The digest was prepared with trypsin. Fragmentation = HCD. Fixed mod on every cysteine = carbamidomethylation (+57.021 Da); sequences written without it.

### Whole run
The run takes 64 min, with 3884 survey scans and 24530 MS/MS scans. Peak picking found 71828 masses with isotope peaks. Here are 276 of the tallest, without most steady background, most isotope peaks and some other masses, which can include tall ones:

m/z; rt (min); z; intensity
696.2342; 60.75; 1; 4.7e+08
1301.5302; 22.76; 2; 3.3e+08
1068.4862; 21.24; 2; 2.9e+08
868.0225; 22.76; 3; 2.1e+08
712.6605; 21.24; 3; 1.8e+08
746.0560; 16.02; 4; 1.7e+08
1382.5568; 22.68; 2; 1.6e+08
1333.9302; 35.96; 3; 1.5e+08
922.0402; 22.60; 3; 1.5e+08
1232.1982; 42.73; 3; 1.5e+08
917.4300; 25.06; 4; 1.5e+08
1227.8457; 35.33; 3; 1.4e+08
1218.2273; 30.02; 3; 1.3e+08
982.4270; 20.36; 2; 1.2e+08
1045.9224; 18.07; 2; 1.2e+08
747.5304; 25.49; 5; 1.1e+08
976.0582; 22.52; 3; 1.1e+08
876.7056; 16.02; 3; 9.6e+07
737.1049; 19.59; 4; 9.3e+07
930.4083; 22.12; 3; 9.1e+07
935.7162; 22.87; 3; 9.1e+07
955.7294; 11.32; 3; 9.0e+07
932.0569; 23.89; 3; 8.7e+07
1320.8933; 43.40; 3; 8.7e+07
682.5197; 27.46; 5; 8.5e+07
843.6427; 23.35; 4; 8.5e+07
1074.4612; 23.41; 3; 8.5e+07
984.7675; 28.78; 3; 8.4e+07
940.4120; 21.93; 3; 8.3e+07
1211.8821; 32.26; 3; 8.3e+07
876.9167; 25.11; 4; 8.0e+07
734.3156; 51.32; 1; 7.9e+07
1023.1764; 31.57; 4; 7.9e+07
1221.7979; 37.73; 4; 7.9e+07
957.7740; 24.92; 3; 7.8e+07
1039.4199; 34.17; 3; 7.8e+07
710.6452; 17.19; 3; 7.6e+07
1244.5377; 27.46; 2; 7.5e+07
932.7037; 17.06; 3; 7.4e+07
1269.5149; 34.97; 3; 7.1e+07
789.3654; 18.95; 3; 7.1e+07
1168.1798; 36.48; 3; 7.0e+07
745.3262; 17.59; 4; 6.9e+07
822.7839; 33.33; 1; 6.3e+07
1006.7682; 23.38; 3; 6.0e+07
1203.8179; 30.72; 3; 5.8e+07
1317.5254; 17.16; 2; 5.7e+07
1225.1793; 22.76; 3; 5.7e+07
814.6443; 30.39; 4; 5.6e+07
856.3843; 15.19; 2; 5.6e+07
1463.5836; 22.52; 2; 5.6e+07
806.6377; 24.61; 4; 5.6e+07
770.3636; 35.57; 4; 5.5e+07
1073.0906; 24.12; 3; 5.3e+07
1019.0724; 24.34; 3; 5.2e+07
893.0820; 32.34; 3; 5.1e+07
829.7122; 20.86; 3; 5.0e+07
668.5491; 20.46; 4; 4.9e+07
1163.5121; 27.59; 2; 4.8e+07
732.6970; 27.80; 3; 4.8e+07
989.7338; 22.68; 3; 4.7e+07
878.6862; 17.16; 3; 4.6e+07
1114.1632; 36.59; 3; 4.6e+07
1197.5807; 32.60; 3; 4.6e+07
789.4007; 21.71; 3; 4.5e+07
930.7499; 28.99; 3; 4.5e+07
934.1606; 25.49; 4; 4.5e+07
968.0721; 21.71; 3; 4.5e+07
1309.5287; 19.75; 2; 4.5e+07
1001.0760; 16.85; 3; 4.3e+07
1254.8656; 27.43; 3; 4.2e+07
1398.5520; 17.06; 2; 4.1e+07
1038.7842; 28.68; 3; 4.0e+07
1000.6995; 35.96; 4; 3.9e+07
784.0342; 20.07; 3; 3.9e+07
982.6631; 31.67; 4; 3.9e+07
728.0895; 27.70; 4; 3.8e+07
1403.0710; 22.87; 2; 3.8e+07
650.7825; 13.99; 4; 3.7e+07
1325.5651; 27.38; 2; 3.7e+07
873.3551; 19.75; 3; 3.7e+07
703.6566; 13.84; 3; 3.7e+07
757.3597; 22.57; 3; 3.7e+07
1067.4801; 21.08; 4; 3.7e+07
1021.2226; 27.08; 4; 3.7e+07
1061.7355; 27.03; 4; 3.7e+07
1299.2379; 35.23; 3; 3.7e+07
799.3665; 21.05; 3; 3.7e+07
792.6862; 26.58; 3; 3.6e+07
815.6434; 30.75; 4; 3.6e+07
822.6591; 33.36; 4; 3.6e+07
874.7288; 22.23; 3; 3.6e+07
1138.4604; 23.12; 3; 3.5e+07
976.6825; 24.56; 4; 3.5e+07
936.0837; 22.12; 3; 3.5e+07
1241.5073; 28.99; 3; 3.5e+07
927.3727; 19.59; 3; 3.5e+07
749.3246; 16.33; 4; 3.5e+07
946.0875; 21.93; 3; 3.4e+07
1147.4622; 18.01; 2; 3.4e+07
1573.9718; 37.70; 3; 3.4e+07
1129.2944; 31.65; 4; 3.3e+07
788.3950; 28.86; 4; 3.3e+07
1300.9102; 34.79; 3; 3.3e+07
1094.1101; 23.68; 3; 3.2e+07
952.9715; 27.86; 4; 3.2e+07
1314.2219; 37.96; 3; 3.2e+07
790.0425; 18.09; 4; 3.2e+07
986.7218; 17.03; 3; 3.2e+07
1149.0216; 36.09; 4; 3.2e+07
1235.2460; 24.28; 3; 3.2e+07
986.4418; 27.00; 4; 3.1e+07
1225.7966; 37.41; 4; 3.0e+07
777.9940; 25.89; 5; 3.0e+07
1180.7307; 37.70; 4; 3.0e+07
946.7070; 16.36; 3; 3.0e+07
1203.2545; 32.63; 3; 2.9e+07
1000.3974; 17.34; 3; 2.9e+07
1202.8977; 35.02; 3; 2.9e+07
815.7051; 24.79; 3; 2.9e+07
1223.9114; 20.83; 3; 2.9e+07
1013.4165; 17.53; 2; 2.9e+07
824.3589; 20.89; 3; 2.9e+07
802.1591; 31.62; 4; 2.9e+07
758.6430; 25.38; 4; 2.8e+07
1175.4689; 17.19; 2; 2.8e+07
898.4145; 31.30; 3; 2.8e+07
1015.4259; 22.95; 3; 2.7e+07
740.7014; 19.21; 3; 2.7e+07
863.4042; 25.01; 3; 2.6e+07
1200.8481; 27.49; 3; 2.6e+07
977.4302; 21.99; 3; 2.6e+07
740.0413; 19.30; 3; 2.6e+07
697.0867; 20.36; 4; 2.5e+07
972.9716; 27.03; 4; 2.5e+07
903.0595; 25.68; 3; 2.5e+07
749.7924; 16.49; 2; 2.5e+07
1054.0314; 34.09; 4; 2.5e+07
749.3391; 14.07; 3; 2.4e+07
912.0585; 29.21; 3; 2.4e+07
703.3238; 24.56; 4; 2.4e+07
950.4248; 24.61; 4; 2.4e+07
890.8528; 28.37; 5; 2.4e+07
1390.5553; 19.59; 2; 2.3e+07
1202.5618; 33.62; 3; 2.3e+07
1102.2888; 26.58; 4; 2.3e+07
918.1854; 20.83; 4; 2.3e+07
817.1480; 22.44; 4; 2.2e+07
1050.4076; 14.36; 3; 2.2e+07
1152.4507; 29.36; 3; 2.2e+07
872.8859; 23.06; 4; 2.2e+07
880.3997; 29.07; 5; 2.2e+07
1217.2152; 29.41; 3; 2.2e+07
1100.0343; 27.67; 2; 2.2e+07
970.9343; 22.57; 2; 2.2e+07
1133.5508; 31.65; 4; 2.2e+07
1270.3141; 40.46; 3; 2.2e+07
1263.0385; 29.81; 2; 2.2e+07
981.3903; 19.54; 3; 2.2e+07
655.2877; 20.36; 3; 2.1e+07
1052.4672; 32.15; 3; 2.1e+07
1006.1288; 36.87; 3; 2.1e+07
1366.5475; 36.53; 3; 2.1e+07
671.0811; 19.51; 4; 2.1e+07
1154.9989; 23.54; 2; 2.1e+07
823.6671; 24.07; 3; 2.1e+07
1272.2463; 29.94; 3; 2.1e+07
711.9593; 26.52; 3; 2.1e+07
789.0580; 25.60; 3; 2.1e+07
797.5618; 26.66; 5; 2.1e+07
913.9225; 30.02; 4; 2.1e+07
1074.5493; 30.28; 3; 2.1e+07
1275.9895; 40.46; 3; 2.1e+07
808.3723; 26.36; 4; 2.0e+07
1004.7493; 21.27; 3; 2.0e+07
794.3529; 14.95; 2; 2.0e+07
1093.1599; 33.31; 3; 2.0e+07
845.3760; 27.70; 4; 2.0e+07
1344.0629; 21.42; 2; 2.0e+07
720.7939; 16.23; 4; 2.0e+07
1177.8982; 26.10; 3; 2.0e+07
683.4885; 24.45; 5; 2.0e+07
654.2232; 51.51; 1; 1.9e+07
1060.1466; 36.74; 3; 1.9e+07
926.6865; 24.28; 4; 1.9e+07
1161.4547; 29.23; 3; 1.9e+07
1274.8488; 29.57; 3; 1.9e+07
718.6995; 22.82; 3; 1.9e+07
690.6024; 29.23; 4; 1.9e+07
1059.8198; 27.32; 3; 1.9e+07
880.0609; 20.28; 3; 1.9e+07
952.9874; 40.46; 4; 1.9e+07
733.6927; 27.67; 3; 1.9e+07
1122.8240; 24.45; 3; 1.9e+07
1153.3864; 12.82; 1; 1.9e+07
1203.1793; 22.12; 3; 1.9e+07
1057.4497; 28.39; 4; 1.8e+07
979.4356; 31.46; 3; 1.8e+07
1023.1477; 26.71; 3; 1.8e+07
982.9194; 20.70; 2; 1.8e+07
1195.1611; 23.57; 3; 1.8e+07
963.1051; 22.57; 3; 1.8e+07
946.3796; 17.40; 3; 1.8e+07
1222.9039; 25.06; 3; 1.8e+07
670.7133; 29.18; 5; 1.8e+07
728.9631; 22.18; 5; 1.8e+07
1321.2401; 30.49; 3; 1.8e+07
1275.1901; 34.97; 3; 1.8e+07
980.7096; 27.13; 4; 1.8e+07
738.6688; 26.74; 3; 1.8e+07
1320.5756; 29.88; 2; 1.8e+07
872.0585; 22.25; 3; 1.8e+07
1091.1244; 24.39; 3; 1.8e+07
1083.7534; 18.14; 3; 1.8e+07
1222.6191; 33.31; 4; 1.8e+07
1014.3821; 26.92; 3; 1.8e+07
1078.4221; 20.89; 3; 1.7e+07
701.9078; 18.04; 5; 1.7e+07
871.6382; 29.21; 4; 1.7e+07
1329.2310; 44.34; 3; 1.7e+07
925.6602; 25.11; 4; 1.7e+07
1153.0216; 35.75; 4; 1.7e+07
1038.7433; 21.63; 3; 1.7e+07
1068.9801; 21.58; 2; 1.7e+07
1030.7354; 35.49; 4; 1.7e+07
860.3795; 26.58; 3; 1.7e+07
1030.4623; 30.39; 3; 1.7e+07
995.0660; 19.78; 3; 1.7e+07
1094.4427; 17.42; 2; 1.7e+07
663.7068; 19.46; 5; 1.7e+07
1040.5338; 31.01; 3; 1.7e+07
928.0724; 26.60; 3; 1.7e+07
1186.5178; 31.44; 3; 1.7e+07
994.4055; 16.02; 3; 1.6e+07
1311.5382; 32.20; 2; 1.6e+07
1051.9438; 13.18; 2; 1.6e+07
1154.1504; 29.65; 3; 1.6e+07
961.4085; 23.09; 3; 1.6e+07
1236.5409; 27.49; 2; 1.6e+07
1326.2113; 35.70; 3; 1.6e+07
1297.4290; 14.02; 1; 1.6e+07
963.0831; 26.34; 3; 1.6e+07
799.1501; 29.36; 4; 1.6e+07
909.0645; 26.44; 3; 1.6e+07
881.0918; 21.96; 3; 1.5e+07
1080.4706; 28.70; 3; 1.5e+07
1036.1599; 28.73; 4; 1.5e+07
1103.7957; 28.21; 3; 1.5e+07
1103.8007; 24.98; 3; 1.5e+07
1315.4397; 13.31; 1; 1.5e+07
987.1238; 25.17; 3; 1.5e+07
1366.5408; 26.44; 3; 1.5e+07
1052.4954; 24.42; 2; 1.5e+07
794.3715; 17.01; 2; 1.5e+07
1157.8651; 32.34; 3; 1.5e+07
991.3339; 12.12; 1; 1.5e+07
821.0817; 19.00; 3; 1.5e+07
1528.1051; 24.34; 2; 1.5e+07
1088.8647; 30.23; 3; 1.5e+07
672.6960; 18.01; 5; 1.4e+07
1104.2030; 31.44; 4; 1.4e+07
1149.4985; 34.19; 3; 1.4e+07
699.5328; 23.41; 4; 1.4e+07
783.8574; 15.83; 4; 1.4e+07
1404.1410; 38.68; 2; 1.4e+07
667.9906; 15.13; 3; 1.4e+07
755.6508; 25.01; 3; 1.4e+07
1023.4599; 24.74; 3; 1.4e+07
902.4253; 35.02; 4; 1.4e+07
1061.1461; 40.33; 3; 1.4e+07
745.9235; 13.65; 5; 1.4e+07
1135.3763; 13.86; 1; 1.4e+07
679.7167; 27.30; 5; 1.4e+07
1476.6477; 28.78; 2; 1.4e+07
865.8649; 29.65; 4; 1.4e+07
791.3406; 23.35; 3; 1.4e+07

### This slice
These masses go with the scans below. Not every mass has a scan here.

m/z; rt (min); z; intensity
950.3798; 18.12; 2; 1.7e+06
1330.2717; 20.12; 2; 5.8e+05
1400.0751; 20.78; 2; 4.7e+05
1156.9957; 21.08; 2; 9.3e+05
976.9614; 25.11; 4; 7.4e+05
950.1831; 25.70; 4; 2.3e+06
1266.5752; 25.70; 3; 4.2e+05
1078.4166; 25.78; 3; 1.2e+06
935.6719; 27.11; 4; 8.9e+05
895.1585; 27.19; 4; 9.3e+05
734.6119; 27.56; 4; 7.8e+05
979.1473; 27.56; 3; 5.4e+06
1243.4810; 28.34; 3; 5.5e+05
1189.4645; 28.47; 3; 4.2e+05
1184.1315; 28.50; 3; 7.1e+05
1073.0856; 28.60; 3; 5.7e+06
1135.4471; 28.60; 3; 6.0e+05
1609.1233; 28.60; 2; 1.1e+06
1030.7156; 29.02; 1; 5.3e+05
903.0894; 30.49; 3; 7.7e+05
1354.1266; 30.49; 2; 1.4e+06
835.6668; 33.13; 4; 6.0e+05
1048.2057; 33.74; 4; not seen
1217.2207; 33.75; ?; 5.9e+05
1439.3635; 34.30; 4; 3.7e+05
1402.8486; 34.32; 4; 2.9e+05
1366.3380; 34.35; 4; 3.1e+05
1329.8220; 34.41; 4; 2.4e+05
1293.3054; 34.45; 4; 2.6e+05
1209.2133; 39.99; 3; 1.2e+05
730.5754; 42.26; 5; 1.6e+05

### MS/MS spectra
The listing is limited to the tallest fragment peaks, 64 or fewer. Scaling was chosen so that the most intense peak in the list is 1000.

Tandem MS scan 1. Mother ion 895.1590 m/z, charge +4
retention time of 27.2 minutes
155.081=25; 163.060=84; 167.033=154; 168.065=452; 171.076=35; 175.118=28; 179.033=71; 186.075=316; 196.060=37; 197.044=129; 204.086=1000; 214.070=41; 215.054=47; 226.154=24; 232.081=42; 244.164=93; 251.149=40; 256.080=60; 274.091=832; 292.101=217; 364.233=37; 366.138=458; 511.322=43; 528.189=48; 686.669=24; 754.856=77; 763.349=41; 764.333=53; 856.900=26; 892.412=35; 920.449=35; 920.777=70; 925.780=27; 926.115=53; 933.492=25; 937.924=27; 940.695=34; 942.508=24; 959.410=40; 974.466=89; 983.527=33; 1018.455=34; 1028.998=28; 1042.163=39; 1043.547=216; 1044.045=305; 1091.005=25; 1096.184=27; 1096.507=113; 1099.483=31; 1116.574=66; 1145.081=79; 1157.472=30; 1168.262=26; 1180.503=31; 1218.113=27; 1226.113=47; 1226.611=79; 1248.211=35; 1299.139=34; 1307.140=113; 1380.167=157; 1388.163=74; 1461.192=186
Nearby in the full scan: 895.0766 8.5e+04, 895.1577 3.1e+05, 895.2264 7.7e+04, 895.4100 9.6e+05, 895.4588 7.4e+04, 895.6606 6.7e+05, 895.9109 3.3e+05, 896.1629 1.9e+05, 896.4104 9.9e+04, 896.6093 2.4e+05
Rank 1: LHINHNN(HexNAc3Hex4Fuc1NeuAc1)LTESVGPLPK (0.90)
Ions assigned:
y_2 244.16
y_5 511.32
b_2 251.15
b_3 364.23
y_2-18 226.15
oxonium HexNAc-2H2O 168.07
oxonium HexNAc-H2O 186.08
oxonium HexNAc 204.09
oxonium NeuAc-H2O 274.09
oxonium NeuAc 292.10
oxonium HexHexNAc 366.14
oxonium Hex2HexNAc 528.19
Y5(3+) 925.78
Y1(2+) 1043.55
Y1+Fuc(2+) 1116.57
Y2(2+) 1145.08
Y2+Fuc(2+) 1218.11
Y3(2+) 1226.11
Y4(2+) 1307.14
Y5(2+) 1388.16
int GP 155.08
Y5(3+) 13C 926.12
Y1(2+) 13C 1044.05
Y3(2+) 13C 1226.61

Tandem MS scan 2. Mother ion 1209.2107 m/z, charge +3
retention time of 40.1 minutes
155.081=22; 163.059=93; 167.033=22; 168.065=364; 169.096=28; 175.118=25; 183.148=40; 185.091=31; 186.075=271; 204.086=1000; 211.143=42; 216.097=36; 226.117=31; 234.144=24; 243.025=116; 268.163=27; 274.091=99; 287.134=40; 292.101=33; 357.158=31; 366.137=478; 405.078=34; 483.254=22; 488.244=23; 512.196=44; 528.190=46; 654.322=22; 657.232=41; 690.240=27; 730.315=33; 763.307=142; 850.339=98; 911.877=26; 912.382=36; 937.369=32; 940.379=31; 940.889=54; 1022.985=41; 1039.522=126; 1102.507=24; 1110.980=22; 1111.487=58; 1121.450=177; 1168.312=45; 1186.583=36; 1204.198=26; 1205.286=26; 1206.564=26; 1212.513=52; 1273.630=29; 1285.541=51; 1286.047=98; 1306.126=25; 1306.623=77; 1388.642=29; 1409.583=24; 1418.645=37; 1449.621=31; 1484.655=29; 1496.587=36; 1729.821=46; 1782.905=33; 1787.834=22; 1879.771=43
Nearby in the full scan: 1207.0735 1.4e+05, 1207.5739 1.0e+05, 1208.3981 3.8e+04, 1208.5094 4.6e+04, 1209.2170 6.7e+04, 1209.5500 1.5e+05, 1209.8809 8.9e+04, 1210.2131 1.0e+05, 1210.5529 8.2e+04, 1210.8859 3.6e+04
Rank 1: SQAPVCSPLVFSDPLM(ox)GPASASSSNPSSSPDDDSSK selected as M+1 (0.45) / SQAPVCSPLVFSDP(ox)LMGPASASSSNPSSSPDDDSSK selected as M+1 (0.40)
Ions assigned (top candidate):
y_2 234.14
y_7 763.31
y_8 850.34
y_9 937.37
y_11 1121.45
y_15 1496.59
y_19(2+) 911.88
y_20 1879.77
b_2 216.10
b_3 287.13
b_5 483.25
b_7 730.32
b_10 1039.52
b_11 1186.58
b_13 1388.64
int GPA 226.12
int APV 268.16
int PVC 357.16
int PVCSPL 654.32
y_19(2+) 13C 912.38

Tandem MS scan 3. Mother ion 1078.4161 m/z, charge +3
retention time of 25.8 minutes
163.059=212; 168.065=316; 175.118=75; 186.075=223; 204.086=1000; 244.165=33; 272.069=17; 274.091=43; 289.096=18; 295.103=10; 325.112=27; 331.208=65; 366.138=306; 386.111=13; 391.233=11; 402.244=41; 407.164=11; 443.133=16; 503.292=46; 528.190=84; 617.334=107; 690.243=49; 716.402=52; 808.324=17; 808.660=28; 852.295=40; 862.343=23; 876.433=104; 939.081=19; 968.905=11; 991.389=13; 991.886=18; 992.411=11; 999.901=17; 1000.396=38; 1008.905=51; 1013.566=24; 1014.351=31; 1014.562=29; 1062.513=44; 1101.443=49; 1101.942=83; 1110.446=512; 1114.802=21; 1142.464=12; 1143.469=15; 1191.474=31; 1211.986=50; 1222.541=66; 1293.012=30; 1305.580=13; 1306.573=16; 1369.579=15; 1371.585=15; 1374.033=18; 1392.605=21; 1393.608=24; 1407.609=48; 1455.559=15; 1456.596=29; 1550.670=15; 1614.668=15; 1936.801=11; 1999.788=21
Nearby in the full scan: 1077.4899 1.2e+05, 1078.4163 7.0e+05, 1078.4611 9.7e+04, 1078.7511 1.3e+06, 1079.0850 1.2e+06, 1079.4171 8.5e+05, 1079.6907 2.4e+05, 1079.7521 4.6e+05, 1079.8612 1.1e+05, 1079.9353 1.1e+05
Rank 1: QCN(HexNAc2Hex5)GTSM(ox)CWCVNTAGVR (0.90)
Ions assigned:
y_1 175.12
y_3 331.21
y_4 402.24
y_5 503.29
y_6 617.33
y_7 716.40
y_8 876.43
y_9 1062.51
y_10 1222.54
y_11 1369.58
y_12 1456.60
y_14 1614.67
b_2 289.10
y_11-64 1305.58
y_12-64 1392.61
y_14-64 1550.67
b_2-17 272.07
b_3-17 386.11
b_4-17 443.13
oxonium HexNAc-2H2O 168.07
oxonium HexNAc-H2O 186.08
oxonium HexNAc 204.09
oxonium HexHexNAc 366.14
oxonium Hex2HexNAc 528.19
Y2(3+) 808.32
Y3(3+) 862.34
Y0(2+) 1008.91
Y1(2+) 1110.45
Y2(2+) 1211.99
Y3(2+) 1293.01
Y4(2+) 1374.03
Y2(3+) 13C 808.66
y_11-64 13C 1306.57
y_12-64 13C 1393.61

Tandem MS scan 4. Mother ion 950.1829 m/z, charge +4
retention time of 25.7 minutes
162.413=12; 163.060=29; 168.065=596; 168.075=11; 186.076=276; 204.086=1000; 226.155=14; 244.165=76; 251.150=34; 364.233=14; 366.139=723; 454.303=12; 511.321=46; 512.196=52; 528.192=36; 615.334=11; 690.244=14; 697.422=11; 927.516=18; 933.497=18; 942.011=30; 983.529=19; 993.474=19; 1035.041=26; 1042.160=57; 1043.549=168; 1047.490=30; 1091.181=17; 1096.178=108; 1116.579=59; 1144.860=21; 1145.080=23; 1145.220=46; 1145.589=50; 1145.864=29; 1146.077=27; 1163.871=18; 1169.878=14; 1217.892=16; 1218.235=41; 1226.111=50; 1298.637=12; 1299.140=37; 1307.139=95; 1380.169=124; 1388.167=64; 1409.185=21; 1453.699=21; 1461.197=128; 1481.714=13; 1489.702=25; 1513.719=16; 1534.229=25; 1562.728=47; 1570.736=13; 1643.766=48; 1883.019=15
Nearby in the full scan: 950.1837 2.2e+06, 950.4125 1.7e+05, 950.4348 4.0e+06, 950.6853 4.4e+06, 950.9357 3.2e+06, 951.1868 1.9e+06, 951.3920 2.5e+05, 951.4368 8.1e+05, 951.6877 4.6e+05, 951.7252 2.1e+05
Rank 1: LHINHNNLTESVGPLPK carrying about 1915 Da of N-glycan of unsettled composition (0.90)
Ions assigned:
y_2 244.17
y_4 454.30
y_5 511.32
y_7 697.42
y_9 927.52
b_2 251.15
b_3 364.23
b_5 615.33
y_2-18 226.16
oxonium HexNAc-2H2O 168.07
oxonium HexNAc-H2O 186.08
oxonium HexNAc 204.09
oxonium HexHexNAc 366.14
oxonium HexHexNAcFuc 512.20
oxonium Hex2HexNAc 528.19
Y0(2+) 942.01
Y1(2+) 1043.55
Y1+Fuc(2+) 1116.58
Y2(2+) 1145.08
Y3(2+) 1226.11
Y4(2+) 1307.14
Y5(2+) 1388.17
Y0 1883.02
Y2(2+) 13C 1145.59

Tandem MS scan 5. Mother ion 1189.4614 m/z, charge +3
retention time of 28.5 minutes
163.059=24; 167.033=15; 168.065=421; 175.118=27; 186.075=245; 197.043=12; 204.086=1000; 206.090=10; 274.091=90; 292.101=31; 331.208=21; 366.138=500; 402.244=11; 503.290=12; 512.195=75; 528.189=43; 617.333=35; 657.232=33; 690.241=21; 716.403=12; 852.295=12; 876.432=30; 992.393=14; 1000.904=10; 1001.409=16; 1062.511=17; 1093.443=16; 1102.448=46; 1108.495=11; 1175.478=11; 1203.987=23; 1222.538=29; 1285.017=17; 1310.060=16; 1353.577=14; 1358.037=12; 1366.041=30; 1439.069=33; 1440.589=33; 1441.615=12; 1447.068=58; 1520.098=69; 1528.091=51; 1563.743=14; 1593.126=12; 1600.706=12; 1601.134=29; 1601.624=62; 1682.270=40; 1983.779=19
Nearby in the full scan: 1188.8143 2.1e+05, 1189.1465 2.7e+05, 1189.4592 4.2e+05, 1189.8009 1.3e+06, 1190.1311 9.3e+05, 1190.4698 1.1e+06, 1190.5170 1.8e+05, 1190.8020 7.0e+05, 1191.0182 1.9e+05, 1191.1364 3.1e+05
Rank 1: QCNGTSMCWCVNTAGVR with an N-glycan of about 1566 Da, composition not settled (0.90)
Ions assigned:
y_1 175.12
y_3 331.21
y_4 402.24
y_5 503.29
y_6 617.33
y_7 716.40
y_8 876.43
y_9 1062.51
y_10 1222.54
y_11 1353.58
oxonium HexNAc-2H2O 168.07
oxonium HexNAc-H2O 186.08
oxonium HexNAc 204.09
oxonium HexHexNAc 366.14
oxonium HexHexNAcFuc 512.20
oxonium Hex2HexNAc 528.19
Y0(2+) 1000.90
Y1(2+) 1102.45
Y1+Fuc(2+) 1175.48
Y2(2+) 1203.99
Y3(2+) 1285.02
Y4(2+) 1366.04
Y5(2+) 1447.07
Y0(2+) 13C 1001.41

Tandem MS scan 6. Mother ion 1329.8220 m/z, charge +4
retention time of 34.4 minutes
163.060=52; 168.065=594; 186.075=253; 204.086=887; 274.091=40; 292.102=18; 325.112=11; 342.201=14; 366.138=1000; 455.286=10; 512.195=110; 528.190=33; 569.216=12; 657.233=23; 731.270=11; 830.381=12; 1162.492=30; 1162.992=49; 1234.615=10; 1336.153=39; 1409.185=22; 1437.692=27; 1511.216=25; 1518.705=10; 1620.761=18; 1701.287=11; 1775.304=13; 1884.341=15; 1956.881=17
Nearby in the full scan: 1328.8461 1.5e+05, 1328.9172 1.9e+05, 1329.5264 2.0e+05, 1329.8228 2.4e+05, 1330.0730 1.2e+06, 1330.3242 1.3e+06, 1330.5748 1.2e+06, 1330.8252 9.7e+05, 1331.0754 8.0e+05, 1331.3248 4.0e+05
Rank 1: no peptide assigned

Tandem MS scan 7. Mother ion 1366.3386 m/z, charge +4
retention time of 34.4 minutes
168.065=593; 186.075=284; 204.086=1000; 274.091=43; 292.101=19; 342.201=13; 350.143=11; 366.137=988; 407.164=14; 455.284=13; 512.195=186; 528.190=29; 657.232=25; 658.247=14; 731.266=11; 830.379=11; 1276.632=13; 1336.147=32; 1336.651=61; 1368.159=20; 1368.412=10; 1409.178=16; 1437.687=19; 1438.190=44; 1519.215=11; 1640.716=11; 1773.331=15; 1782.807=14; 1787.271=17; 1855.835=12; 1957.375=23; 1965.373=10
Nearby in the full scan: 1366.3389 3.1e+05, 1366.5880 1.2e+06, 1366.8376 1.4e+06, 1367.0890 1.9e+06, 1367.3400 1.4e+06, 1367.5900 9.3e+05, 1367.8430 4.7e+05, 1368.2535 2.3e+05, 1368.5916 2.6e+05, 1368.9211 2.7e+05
Rank 1: no confident match

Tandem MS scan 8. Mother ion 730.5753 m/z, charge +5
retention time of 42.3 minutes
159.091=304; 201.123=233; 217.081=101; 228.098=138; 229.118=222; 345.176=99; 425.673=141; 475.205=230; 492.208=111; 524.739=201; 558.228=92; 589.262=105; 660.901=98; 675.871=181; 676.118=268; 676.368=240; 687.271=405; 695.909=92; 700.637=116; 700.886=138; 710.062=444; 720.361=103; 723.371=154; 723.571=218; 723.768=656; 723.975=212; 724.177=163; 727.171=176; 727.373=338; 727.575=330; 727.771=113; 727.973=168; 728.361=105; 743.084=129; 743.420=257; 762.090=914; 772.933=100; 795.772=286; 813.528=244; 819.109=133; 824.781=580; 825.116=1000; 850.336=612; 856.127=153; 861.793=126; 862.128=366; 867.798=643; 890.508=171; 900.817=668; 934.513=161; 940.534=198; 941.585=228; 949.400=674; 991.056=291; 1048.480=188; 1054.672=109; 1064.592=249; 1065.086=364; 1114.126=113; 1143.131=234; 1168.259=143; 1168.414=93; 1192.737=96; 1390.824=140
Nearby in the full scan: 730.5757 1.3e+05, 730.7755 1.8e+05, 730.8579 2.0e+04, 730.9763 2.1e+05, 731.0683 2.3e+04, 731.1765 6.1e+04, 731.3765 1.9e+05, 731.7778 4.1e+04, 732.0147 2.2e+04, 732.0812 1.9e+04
Rank 1: EQSNPYMVLDIDKLFHVRPVTQTDVYRADAK (0.60) / something else (0.40)
Ions assigned:
y_6 723.37
y_21(3+) 824.78
y_23(3+) 900.82
b_7 850.34
b_8 949.40
b_30(3+) 1168.26
y_2-17 201.12
p-17(5+) 727.17
p-17(5+) 13C 727.37
p-17(5+) 13C2 727.58
p-17(5+) 13C3 727.77
y_21(3+) 13C 825.12

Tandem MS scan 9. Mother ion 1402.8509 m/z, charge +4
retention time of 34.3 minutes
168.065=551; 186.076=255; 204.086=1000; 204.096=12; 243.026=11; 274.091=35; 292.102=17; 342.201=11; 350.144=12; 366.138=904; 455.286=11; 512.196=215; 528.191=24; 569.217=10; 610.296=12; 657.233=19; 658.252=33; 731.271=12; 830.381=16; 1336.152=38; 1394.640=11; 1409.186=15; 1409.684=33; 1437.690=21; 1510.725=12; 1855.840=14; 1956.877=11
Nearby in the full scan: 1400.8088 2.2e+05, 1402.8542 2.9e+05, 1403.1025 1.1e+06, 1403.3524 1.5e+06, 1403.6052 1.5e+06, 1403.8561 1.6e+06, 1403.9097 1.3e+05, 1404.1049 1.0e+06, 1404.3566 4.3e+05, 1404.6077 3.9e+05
Rank 1: EVLLVVHNESQNLYGYNWYK with an N-glycan of about 3139 Da, composition not settled, taking the precursor as the M+1 isotope peak (0.90)
Ions assigned:
y_4 610.30
y_6 830.38
b_3 342.20
b_4 455.29
oxonium HexNAc-2H2O 168.07
oxonium HexNAc-H2O 186.08
oxonium HexNAc 204.09
oxonium NeuAc-H2O 274.09
oxonium NeuAc 292.10
oxonium HexHexNAc 366.14
oxonium HexHexNAcFuc 512.20
oxonium Hex2HexNAc 528.19
oxonium HexHexNAcNeuAc 657.23
Y1(2+) 1336.15
Y1+Fuc(2+) 1409.19
Y2(2+) 1437.69
Y2+Fuc(2+) 1510.73
Y1+Fuc(2+) 13C 1409.68

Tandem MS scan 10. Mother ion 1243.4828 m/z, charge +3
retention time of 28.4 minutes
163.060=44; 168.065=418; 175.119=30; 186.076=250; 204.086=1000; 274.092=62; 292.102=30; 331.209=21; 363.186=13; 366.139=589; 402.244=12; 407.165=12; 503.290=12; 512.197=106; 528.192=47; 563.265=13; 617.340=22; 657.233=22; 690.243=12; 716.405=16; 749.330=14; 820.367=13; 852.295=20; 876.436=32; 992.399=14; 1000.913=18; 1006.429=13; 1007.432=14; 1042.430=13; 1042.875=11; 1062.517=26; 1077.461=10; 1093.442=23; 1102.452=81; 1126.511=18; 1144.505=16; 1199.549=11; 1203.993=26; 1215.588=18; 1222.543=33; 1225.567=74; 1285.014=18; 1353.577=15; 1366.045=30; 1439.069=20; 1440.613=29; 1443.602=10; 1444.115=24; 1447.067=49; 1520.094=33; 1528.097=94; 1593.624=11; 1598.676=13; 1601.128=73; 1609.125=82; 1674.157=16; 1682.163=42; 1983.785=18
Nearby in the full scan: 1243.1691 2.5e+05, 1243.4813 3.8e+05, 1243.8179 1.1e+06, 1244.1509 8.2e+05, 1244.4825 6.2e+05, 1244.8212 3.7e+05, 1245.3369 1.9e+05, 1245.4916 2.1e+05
Rank 1: QCNGTSMCWCVNTAGVR with an N-glycan of about 1728 Da, composition not settled (0.90)
Ions assigned:
y_1 175.12
y_3 331.21
y_4 402.24
y_5 503.29
y_6 617.34
y_7 716.41
y_8 876.44
y_9 1062.52
y_10 1222.54
y_11 1353.58
y_12 1440.61
y_14 1598.68
oxonium HexNAc-2H2O 168.07
oxonium HexNAc-H2O 186.08
oxonium HexNAc 204.09
oxonium HexHexNAc 366.14
oxonium HexHexNAcFuc 512.20
oxonium Hex2HexNAc 528.19
Y0(2+) 1000.91
Y1(2+) 1102.45
Y2(2+) 1203.99
Y3(2+) 1285.01
Y4(2+) 1366.05
Y5(2+) 1447.07

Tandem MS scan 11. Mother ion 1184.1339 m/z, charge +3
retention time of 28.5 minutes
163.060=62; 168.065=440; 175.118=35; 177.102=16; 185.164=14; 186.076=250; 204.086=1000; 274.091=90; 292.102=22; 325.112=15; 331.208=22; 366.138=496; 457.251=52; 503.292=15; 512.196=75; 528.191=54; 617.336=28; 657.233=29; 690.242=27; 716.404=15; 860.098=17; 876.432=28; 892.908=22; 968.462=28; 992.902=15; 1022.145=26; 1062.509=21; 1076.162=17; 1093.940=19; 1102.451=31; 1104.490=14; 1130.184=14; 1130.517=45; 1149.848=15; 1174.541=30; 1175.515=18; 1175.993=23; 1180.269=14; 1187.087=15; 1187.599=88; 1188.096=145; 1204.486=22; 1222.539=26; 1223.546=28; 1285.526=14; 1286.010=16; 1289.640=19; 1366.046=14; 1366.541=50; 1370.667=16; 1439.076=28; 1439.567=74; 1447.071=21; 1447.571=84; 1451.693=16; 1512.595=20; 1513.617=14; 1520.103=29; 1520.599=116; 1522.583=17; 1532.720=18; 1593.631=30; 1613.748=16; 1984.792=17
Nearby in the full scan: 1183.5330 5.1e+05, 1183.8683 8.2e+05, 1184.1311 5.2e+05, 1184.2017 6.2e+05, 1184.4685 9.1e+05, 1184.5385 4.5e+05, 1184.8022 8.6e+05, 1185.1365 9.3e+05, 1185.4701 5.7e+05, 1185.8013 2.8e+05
Rank 1: QCNGTSMCWCVNTAGVR plus an N-glycan near 1550 Da; its composition is open (0.90)
Ions assigned:
y_1 175.12
y_3 331.21
y_5 503.29
y_6 617.34
y_7 716.40
y_8 876.43
y_9 1062.51
y_10 1222.54
oxonium HexNAc-2H2O 168.07
oxonium HexNAc-H2O 186.08
oxonium HexNAc 204.09
oxonium HexHexNAc 366.14
oxonium HexHexNAcFuc 512.20
oxonium Hex2HexNAc 528.19
Y1(2+) 1102.45
Y4(2+) 1366.05
Y5(2+) 1447.07
y_10 13C 1223.55

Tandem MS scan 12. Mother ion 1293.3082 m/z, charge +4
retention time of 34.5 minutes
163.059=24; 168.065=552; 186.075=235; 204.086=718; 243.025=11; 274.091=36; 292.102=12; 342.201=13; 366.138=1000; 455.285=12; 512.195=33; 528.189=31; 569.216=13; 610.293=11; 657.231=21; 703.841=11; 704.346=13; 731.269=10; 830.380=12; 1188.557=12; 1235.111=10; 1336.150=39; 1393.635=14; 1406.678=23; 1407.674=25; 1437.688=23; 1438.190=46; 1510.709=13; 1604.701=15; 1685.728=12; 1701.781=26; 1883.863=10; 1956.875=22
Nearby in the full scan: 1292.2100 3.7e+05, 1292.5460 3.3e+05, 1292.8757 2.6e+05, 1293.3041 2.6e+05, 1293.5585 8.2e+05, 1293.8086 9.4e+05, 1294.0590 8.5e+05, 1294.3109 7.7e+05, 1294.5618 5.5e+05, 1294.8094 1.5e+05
Rank 1: EVLLVVHNESQNLYGYNWYK with an N-glycan of about 2702 Da, composition not settled (0.90)
Ions assigned:
y_4 610.29
y_6 830.38
b_3 342.20
b_4 455.29
oxonium HexNAc-2H2O 168.07
oxonium HexNAc-H2O 186.08
oxonium HexNAc 204.09
oxonium HexHexNAc 366.14
oxonium HexHexNAcFuc 512.20
oxonium Hex2HexNAc 528.19
Y1(2+) 1336.15
Y2(2+) 1437.69
Y2+Fuc(2+) 1510.71
Y2(2+) 13C 1438.19

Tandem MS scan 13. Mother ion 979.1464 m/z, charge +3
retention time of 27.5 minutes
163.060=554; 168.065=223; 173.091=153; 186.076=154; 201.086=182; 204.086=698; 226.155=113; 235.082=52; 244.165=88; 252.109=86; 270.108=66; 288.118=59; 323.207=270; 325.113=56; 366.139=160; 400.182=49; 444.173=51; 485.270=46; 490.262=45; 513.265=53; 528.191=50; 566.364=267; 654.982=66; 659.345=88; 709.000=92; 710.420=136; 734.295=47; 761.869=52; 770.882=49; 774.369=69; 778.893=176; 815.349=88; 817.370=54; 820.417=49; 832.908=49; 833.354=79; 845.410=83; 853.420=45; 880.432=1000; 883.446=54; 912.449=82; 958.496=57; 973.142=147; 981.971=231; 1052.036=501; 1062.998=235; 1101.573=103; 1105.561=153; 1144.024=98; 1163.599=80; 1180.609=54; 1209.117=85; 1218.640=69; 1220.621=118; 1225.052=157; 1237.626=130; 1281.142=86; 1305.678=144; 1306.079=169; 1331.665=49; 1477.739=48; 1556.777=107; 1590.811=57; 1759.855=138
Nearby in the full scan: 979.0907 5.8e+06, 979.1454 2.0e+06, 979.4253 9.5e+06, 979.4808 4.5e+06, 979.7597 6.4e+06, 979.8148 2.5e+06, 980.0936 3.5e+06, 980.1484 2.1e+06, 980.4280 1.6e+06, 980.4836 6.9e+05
Rank 1: AESSSGGGTVPSSAGILEQGPSPGDGSPPKPK (0.99)
Ions assigned:
y_2 244.17
y_5 566.36
y_7 710.42
y_10(2+) 490.26
y_12 1163.60
y_13 1220.62
y_16 1590.81
y_22(2+) 1052.04
y_23(2+) 1101.57
y_25(2+) 1180.61
y_26(2+) 1209.12
y_27(2+) 1237.63
y_28(2+) 1281.14
y_29(3+) 883.45
y_30(3+) 912.45
b_2 201.09
b_3 288.12
b_9 734.30
b_10 833.35
y_2-18 226.16
y_14-17 1331.67
b_3-18 270.11
b_5-18 444.17
b_10-18 815.35
a_2 173.09
p-18(3+) 973.14
int PPK 323.21
int PSSAG 400.18
int PSSAGI 513.27

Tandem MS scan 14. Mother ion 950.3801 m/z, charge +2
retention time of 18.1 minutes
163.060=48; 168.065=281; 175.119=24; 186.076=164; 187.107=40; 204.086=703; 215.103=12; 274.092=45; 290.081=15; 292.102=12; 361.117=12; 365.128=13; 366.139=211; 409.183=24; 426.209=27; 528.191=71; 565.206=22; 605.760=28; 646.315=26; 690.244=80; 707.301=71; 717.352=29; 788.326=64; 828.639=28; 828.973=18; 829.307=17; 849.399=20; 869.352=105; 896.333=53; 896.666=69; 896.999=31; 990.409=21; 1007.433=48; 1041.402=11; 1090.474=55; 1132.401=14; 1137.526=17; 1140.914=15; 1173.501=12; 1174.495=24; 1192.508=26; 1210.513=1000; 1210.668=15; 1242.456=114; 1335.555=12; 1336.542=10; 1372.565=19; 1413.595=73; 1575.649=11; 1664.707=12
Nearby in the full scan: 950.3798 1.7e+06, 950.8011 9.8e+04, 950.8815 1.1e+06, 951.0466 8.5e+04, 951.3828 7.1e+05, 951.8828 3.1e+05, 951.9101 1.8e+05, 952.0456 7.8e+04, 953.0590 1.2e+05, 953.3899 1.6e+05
Rank 1: GFCEAPGNR carrying about 892 Da of N-glycan of unsettled composition (0.90)
Ions assigned:
y_1 175.12
b_3 365.13
b_5 565.21
y_4-17 426.21
oxonium HexNAc-2H2O 168.07
oxonium HexNAc-H2O 186.08
oxonium HexNAc 204.09
oxonium HexHexNAc 366.14
oxonium Hex2HexNAc 528.19
Y1(2+) 605.76
Y2(2+) 707.30
Y3(2+) 788.33
Y4(2+) 869.35
Y0 1007.43
Y1 1210.51
Y2 1413.60
Y3 1575.65
int CE 290.08
int CEA 361.12

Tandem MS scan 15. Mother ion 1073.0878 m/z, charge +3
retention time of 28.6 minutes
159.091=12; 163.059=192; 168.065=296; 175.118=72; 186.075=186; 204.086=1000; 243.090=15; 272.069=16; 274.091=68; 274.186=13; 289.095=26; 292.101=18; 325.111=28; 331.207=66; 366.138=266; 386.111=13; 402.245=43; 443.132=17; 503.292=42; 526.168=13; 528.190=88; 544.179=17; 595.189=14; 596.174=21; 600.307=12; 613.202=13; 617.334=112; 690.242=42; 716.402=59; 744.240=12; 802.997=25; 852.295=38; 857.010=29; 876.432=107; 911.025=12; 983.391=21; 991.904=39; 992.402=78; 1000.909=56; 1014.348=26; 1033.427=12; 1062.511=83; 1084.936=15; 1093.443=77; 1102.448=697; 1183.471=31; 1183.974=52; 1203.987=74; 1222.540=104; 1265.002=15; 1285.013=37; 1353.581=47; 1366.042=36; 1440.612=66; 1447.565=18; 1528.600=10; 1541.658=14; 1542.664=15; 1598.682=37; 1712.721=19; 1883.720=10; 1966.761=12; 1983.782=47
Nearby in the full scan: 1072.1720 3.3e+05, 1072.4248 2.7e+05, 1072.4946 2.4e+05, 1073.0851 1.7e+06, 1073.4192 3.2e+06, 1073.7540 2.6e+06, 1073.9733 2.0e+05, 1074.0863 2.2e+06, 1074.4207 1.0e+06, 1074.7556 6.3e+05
Rank 1: QCNGTSMCWCVNTAGVR carrying about 1216 Da of N-glycan of unsettled composition (0.90)
Ions assigned:
y_1 175.12
y_2 274.19
y_3 331.21
y_4 402.25
y_5 503.29
y_6 617.33
y_7 716.40
y_8 876.43
y_9 1062.51
y_10 1222.54
y_11 1353.58
y_12 1440.61
y_13 1541.66
y_14 1598.68
y_15 1712.72
b_2 289.10
y_6-17 600.31
b_2-17 272.07
b_3-17 386.11
b_4-17 443.13
b_5-17 544.18
oxonium HexNAc-2H2O 168.07
oxonium HexNAc-H2O 186.08
oxonium HexNAc 204.09
oxonium HexHexNAc 366.14
oxonium Hex2HexNAc 528.19
Y2(3+) 803.00
Y3(3+) 857.01
Y4(3+) 911.03
Y0(2+) 1000.91
Y1(2+) 1102.45
Y2(2+) 1203.99
Y3(2+) 1285.01
Y4(2+) 1366.04
immonium W 159.09
y_13 13C 1542.66

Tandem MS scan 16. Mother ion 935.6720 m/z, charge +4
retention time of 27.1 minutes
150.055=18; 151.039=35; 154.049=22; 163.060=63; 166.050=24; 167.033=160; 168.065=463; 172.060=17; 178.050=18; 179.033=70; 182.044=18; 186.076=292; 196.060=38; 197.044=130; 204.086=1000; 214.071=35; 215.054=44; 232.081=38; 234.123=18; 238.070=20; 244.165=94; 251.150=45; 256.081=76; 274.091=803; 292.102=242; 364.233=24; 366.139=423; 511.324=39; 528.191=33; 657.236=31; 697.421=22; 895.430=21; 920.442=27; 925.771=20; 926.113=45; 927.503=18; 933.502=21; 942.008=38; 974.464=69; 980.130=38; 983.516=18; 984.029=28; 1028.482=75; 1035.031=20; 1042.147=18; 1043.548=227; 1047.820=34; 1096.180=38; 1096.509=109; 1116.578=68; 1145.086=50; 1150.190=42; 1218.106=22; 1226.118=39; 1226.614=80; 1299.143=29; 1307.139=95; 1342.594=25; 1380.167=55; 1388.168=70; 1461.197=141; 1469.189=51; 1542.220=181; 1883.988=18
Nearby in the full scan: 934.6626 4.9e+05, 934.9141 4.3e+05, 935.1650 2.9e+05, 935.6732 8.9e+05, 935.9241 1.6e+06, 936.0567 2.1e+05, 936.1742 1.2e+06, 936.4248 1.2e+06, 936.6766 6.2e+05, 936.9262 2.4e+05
Rank 1: LHINHNN(HexNAc3Hex5Fuc1NeuAc1)LTESVGPLPK (0.90)
Ions assigned:
y_2 244.17
y_5 511.32
y_7 697.42
b_2 251.15
b_3 364.23
oxonium HexNAc-2H2O 168.07
oxonium HexNAc-H2O 186.08
oxonium HexNAc 204.09
oxonium NeuAc-H2O 274.09
oxonium NeuAc 292.10
oxonium HexHexNAc 366.14
oxonium Hex2HexNAc 528.19
oxonium HexHexNAcNeuAc 657.24
Y5(3+) 925.77
Y0(2+) 942.01
Y1(2+) 1043.55
Y1+Fuc(2+) 1116.58
Y2(2+) 1145.09
Y2+Fuc(2+) 1218.11
Y3(2+) 1226.12
Y4(2+) 1307.14
Y5(2+) 1388.17
Y5(3+) 13C 926.11
Y3(2+) 13C 1226.61

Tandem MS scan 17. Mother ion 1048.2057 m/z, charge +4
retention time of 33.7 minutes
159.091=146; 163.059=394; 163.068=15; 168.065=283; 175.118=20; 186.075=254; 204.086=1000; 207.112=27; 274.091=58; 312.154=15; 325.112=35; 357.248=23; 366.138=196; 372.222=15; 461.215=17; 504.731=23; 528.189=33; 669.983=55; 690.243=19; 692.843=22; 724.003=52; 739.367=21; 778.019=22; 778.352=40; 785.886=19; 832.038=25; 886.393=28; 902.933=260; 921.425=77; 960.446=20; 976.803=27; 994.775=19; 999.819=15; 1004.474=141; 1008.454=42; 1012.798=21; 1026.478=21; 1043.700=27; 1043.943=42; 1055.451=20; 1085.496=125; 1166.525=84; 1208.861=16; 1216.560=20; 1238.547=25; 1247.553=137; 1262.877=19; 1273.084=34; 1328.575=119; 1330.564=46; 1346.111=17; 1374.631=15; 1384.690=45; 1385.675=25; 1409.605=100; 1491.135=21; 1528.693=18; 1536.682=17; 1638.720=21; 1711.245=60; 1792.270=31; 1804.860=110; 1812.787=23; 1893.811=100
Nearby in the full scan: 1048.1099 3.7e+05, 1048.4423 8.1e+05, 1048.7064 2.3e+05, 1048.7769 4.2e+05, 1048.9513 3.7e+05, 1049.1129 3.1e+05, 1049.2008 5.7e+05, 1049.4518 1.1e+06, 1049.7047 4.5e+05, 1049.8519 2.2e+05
Rank 1: DTDTLVHEAGSQYGTWTEQCQSGESLATESPDSSATSTR (0.60) / something else (0.40)
Ions assigned:
y_1 175.12
y_9 921.43
y_9(2+) 461.22
y_10 1008.45
y_10(2+) 504.73
y_12 1238.55
y_19-17 1893.81
p-18(4+) 1043.70
p-17(4+) 1043.94
immonium W 159.09

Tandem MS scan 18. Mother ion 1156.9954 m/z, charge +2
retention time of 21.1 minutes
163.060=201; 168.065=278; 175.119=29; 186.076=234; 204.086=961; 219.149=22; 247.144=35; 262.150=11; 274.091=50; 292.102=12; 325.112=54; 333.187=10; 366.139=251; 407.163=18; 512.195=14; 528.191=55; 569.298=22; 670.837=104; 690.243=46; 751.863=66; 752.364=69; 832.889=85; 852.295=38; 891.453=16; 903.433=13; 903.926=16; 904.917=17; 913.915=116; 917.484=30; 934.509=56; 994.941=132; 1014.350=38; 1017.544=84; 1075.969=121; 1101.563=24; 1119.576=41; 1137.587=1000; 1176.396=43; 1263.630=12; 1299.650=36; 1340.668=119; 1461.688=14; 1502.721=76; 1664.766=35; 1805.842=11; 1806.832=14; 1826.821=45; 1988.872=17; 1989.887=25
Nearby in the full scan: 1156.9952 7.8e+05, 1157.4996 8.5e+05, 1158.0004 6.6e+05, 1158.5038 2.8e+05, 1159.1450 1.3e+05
Rank 1: FVLQNASR carrying about 1378 Da of N-glycan of unsettled composition (0.90)
Ions assigned:
y_1 175.12
y_2 262.15
y_3 333.19
b_2 247.14
a_2 219.15
oxonium HexNAc-2H2O 168.07
oxonium HexNAc-H2O 186.08
oxonium HexNAc 204.09
oxonium HexHexNAc 366.14
oxonium Hex2HexNAc 528.19
Y1(2+) 569.30
Y2(2+) 670.84
Y3(2+) 751.86
Y4(2+) 832.89
Y5(2+) 913.92
Y0 934.51
Y1 1137.59
Y2 1340.67
Y3 1502.72
Y4 1664.77
Y5 1826.82
Y3(2+) 13C 752.36

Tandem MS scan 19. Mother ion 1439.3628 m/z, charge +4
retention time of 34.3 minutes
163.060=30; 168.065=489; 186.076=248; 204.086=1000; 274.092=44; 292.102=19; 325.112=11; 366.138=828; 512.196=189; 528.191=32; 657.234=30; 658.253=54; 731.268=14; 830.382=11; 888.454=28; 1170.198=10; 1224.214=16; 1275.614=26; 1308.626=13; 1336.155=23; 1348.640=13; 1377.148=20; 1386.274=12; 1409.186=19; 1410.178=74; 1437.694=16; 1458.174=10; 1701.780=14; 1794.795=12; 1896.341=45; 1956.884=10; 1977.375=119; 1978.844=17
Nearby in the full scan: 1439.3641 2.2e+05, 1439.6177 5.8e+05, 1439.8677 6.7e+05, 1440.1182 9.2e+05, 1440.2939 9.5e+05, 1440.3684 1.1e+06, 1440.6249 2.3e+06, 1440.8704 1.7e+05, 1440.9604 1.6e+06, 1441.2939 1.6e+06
Rank 1: no peptide assigned

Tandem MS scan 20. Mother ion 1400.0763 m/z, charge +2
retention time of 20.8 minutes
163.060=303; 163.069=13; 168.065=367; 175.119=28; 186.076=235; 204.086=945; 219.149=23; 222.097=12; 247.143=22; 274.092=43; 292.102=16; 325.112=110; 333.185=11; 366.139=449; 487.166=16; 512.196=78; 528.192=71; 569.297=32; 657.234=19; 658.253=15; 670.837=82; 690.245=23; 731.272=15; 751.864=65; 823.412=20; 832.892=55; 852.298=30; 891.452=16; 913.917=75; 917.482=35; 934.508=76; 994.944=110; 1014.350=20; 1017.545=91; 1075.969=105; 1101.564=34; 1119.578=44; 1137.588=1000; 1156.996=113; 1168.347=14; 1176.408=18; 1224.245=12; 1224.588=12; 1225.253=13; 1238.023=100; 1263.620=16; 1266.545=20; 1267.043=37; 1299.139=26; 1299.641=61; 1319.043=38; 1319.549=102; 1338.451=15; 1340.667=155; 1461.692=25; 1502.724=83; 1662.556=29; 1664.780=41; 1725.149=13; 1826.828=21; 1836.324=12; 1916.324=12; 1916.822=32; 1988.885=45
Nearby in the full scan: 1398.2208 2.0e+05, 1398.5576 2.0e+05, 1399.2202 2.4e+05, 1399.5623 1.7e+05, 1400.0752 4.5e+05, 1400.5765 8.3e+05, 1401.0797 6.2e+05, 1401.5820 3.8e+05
Rank 1: FVLQNASR, glycosylated (about 1865 Da of glycan, composition uncertain) (0.90)
Ions assigned:
y_1 175.12
y_3 333.19
b_2 247.14
a_2 219.15
oxonium HexNAc-2H2O 168.07
oxonium HexNAc-H2O 186.08
oxonium HexNAc 204.09
oxonium HexHexNAc 366.14
oxonium Hex2HexNAc 528.19
Y1(2+) 569.30
Y2(2+) 670.84
Y3(2+) 751.86
Y4(2+) 832.89
Y5(2+) 913.92
Y0 934.51
Y1 1137.59
Y2 1340.67
Y3 1502.72
Y4 1664.78
Y5 1826.83

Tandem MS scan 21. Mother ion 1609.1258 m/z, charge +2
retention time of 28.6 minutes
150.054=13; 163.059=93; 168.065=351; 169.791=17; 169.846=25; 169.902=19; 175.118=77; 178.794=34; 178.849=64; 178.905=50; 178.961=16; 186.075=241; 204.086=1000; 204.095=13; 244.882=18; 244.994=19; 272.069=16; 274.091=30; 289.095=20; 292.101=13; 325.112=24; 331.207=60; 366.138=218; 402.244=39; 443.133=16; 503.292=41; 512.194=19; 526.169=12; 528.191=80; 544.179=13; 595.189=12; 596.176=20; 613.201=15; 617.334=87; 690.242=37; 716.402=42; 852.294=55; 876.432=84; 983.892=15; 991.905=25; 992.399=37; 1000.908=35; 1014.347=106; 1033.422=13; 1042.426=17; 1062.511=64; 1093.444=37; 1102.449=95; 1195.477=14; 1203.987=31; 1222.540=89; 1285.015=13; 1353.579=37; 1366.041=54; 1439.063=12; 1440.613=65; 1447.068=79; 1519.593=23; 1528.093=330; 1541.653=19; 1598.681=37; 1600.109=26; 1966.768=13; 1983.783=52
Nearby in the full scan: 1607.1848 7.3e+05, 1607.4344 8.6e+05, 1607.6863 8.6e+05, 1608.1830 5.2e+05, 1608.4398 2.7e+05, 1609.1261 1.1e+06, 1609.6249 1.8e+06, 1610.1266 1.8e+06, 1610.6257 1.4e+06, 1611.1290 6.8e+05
Rank 1: QCNGTSMCWCVNTAGVR with an N-glycan of about 1216 Da, composition not settled (0.90)
Ions assigned:
y_1 175.12
y_3 331.21
y_4 402.24
y_5 503.29
y_6 617.33
y_7 716.40
y_8 876.43
y_9 1062.51
y_10 1222.54
y_11 1353.58
y_12 1440.61
y_13 1541.65
y_14 1598.68
b_2 289.10
b_2-17 272.07
b_4-17 443.13
b_5-17 544.18
oxonium HexNAc-2H2O 168.07
oxonium HexNAc-H2O 186.08
oxonium HexNAc 204.09
oxonium HexHexNAc 366.14
oxonium Hex2HexNAc 528.19
Y0(2+) 1000.91
Y1(2+) 1102.45
Y2(2+) 1203.99
Y3(2+) 1285.02
Y4(2+) 1366.04
Y5(2+) 1447.07

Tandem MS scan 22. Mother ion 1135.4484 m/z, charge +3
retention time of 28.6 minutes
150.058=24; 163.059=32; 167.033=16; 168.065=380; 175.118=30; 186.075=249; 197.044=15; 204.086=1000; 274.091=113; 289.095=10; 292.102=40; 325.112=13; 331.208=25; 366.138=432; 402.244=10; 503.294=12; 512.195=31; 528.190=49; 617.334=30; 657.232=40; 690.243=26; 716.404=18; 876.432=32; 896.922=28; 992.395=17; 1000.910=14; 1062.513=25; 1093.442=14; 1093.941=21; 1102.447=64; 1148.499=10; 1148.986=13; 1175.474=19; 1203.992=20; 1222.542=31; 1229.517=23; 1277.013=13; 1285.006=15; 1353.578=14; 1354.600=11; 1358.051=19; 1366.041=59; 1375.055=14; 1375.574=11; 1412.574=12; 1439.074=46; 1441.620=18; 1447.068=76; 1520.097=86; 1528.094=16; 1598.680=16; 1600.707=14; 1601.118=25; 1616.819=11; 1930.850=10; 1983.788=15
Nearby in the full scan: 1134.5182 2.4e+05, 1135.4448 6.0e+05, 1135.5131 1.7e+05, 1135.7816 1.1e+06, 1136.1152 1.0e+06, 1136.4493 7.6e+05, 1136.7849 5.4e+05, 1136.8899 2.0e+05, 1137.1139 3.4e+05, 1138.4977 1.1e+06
Rank 1: QCNGTSMCWCVNTAGVR plus an N-glycan near 1404 Da; its composition is open (0.90)
Ions assigned:
y_1 175.12
y_3 331.21
y_4 402.24
y_5 503.29
y_6 617.33
y_7 716.40
y_8 876.43
y_9 1062.51
y_10 1222.54
y_11 1353.58
y_14 1598.68
b_2 289.10
oxonium HexNAc-2H2O 168.07
oxonium HexNAc-H2O 186.08
oxonium HexNAc 204.09
oxonium HexHexNAc 366.14
oxonium HexHexNAcFuc 512.20
oxonium Hex2HexNAc 528.19
Y0(2+) 1000.91
Y1(2+) 1102.45
Y1+Fuc(2+) 1175.47
Y2(2+) 1203.99
Y2+Fuc(2+) 1277.01
Y3(2+) 1285.01
Y4(2+) 1366.04
Y5(2+) 1447.07

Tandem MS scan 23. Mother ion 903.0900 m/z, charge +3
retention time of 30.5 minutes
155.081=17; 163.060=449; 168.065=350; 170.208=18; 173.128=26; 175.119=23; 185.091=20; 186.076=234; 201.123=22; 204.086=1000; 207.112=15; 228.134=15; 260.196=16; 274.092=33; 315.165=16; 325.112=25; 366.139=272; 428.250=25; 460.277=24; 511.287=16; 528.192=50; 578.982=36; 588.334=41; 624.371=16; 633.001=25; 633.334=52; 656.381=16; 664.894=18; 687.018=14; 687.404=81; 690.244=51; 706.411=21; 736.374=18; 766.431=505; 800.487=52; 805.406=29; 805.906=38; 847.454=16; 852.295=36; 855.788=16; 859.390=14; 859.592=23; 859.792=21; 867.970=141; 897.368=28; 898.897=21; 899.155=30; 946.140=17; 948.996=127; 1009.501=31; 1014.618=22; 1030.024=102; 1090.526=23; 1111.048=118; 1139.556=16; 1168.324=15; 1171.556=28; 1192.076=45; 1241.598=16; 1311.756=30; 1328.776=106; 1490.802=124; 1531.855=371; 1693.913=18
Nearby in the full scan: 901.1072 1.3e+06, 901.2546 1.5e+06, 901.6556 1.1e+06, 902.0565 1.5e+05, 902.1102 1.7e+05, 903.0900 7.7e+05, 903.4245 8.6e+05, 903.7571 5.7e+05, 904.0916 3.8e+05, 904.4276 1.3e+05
Rank 1: ISN(HexNAc2Hex6)LTIVQAEIK (0.90)
Ions assigned:
y_2 260.20
y_4 460.28
y_5 588.33
y_6 687.40
y_7 800.49
y_9 1014.62
b_2 201.12
b_3 315.17
b_4 428.25
b_5-18 511.29
b_6-18 624.37
a_2 173.13
oxonium HexNAc-2H2O 168.07
oxonium HexNAc-H2O 186.08
oxonium HexNAc 204.09
oxonium HexHexNAc 366.14
oxonium Hex2HexNAc 528.19
Y2(3+) 578.98
Y3(3+) 633.00
Y0(2+) 664.89
Y4(3+) 687.02
Y1(2+) 766.43
Y2(2+) 867.97
Y3(2+) 949.00
Y4(2+) 1030.02
Y5(2+) 1111.05
Y0 1328.78
Y1 1531.86
int NL 228.13
Y3(3+) 13C 633.33

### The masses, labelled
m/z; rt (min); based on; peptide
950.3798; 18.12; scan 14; GFCEAPGNR, glycosylated (about 892 Da of glycan, composition uncertain)
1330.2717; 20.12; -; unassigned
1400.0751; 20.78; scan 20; FVLQNASR, glycosylated (about 1865 Da of glycan, composition uncertain)
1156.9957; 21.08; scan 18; FVLQNASR with an N-glycan of about 1378 Da, composition not settled
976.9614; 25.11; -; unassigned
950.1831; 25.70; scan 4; LHINHNNLTESVGPLPK, glycosylated (about 1915 Da of glycan, composition uncertain)
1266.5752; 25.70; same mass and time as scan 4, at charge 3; LHINHNNLTESVGPLPK plus an N-glycan near 1915 Da; its composition is open
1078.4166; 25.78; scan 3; QCN(HexNAc2Hex5)GTSM(ox)CWCVNTAGVR
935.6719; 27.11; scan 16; LHINHNN(HexNAc3Hex5Fuc1NeuAc1)LTESVGPLPK
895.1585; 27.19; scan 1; LHINHNN(HexNAc3Hex4Fuc1NeuAc1)LTESVGPLPK
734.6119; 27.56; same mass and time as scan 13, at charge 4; AESSSGGGTVPSSAGILEQGPSPGDGSPPKPK
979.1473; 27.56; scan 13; AESSSGGGTVPSSAGILEQGPSPGDGSPPKPK
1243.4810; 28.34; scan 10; QCNGTSMCWCVNTAGVR carrying about 1728 Da of N-glycan of unsettled composition
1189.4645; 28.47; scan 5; QCNGTSMCWCVNTAGVR plus an N-glycan near 1566 Da; its composition is open
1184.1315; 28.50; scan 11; QCNGTSMCWCVNTAGVR, glycosylated (about 1550 Da of glycan, composition uncertain)
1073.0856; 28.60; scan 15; QCNGTSMCWCVNTAGVR plus an N-glycan near 1216 Da; its composition is open
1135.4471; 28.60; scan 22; QCNGTSMCWCVNTAGVR, glycosylated (about 1404 Da of glycan, composition uncertain)
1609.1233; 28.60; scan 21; QCNGTSMCWCVNTAGVR carrying about 1216 Da of N-glycan of unsettled composition
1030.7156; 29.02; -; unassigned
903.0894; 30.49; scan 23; ISN(HexNAc2Hex6)LTIVQAEIK
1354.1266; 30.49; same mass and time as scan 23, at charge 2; ISN(HexNAc2Hex6)LTIVQAEIK
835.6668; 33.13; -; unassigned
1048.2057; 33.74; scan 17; DTDTLVHEAGSQYGTWTEQCQSGESLATESPDSSATSTR (uncertain)
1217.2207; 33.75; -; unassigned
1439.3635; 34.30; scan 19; unassigned
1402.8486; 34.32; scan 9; EVLLVVHNESQNLYGYNWYK with an N-glycan of about 3139 Da, composition not settled, taking the precursor as the M+1 isotope peak
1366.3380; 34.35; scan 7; unassigned
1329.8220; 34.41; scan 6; unassigned
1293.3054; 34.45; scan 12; EVLLVVHNESQNLYGYNWYK with an N-glycan of about 2702 Da, composition not settled
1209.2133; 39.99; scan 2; SQAPVCSPLVFSDPLM(ox)GPASASSSNPSSSPDDDSSK selected as M+1 (site uncertain)
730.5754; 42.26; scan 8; EQSNPYMVLDIDKLFHVRPVTQTDVYRADAK (uncertain)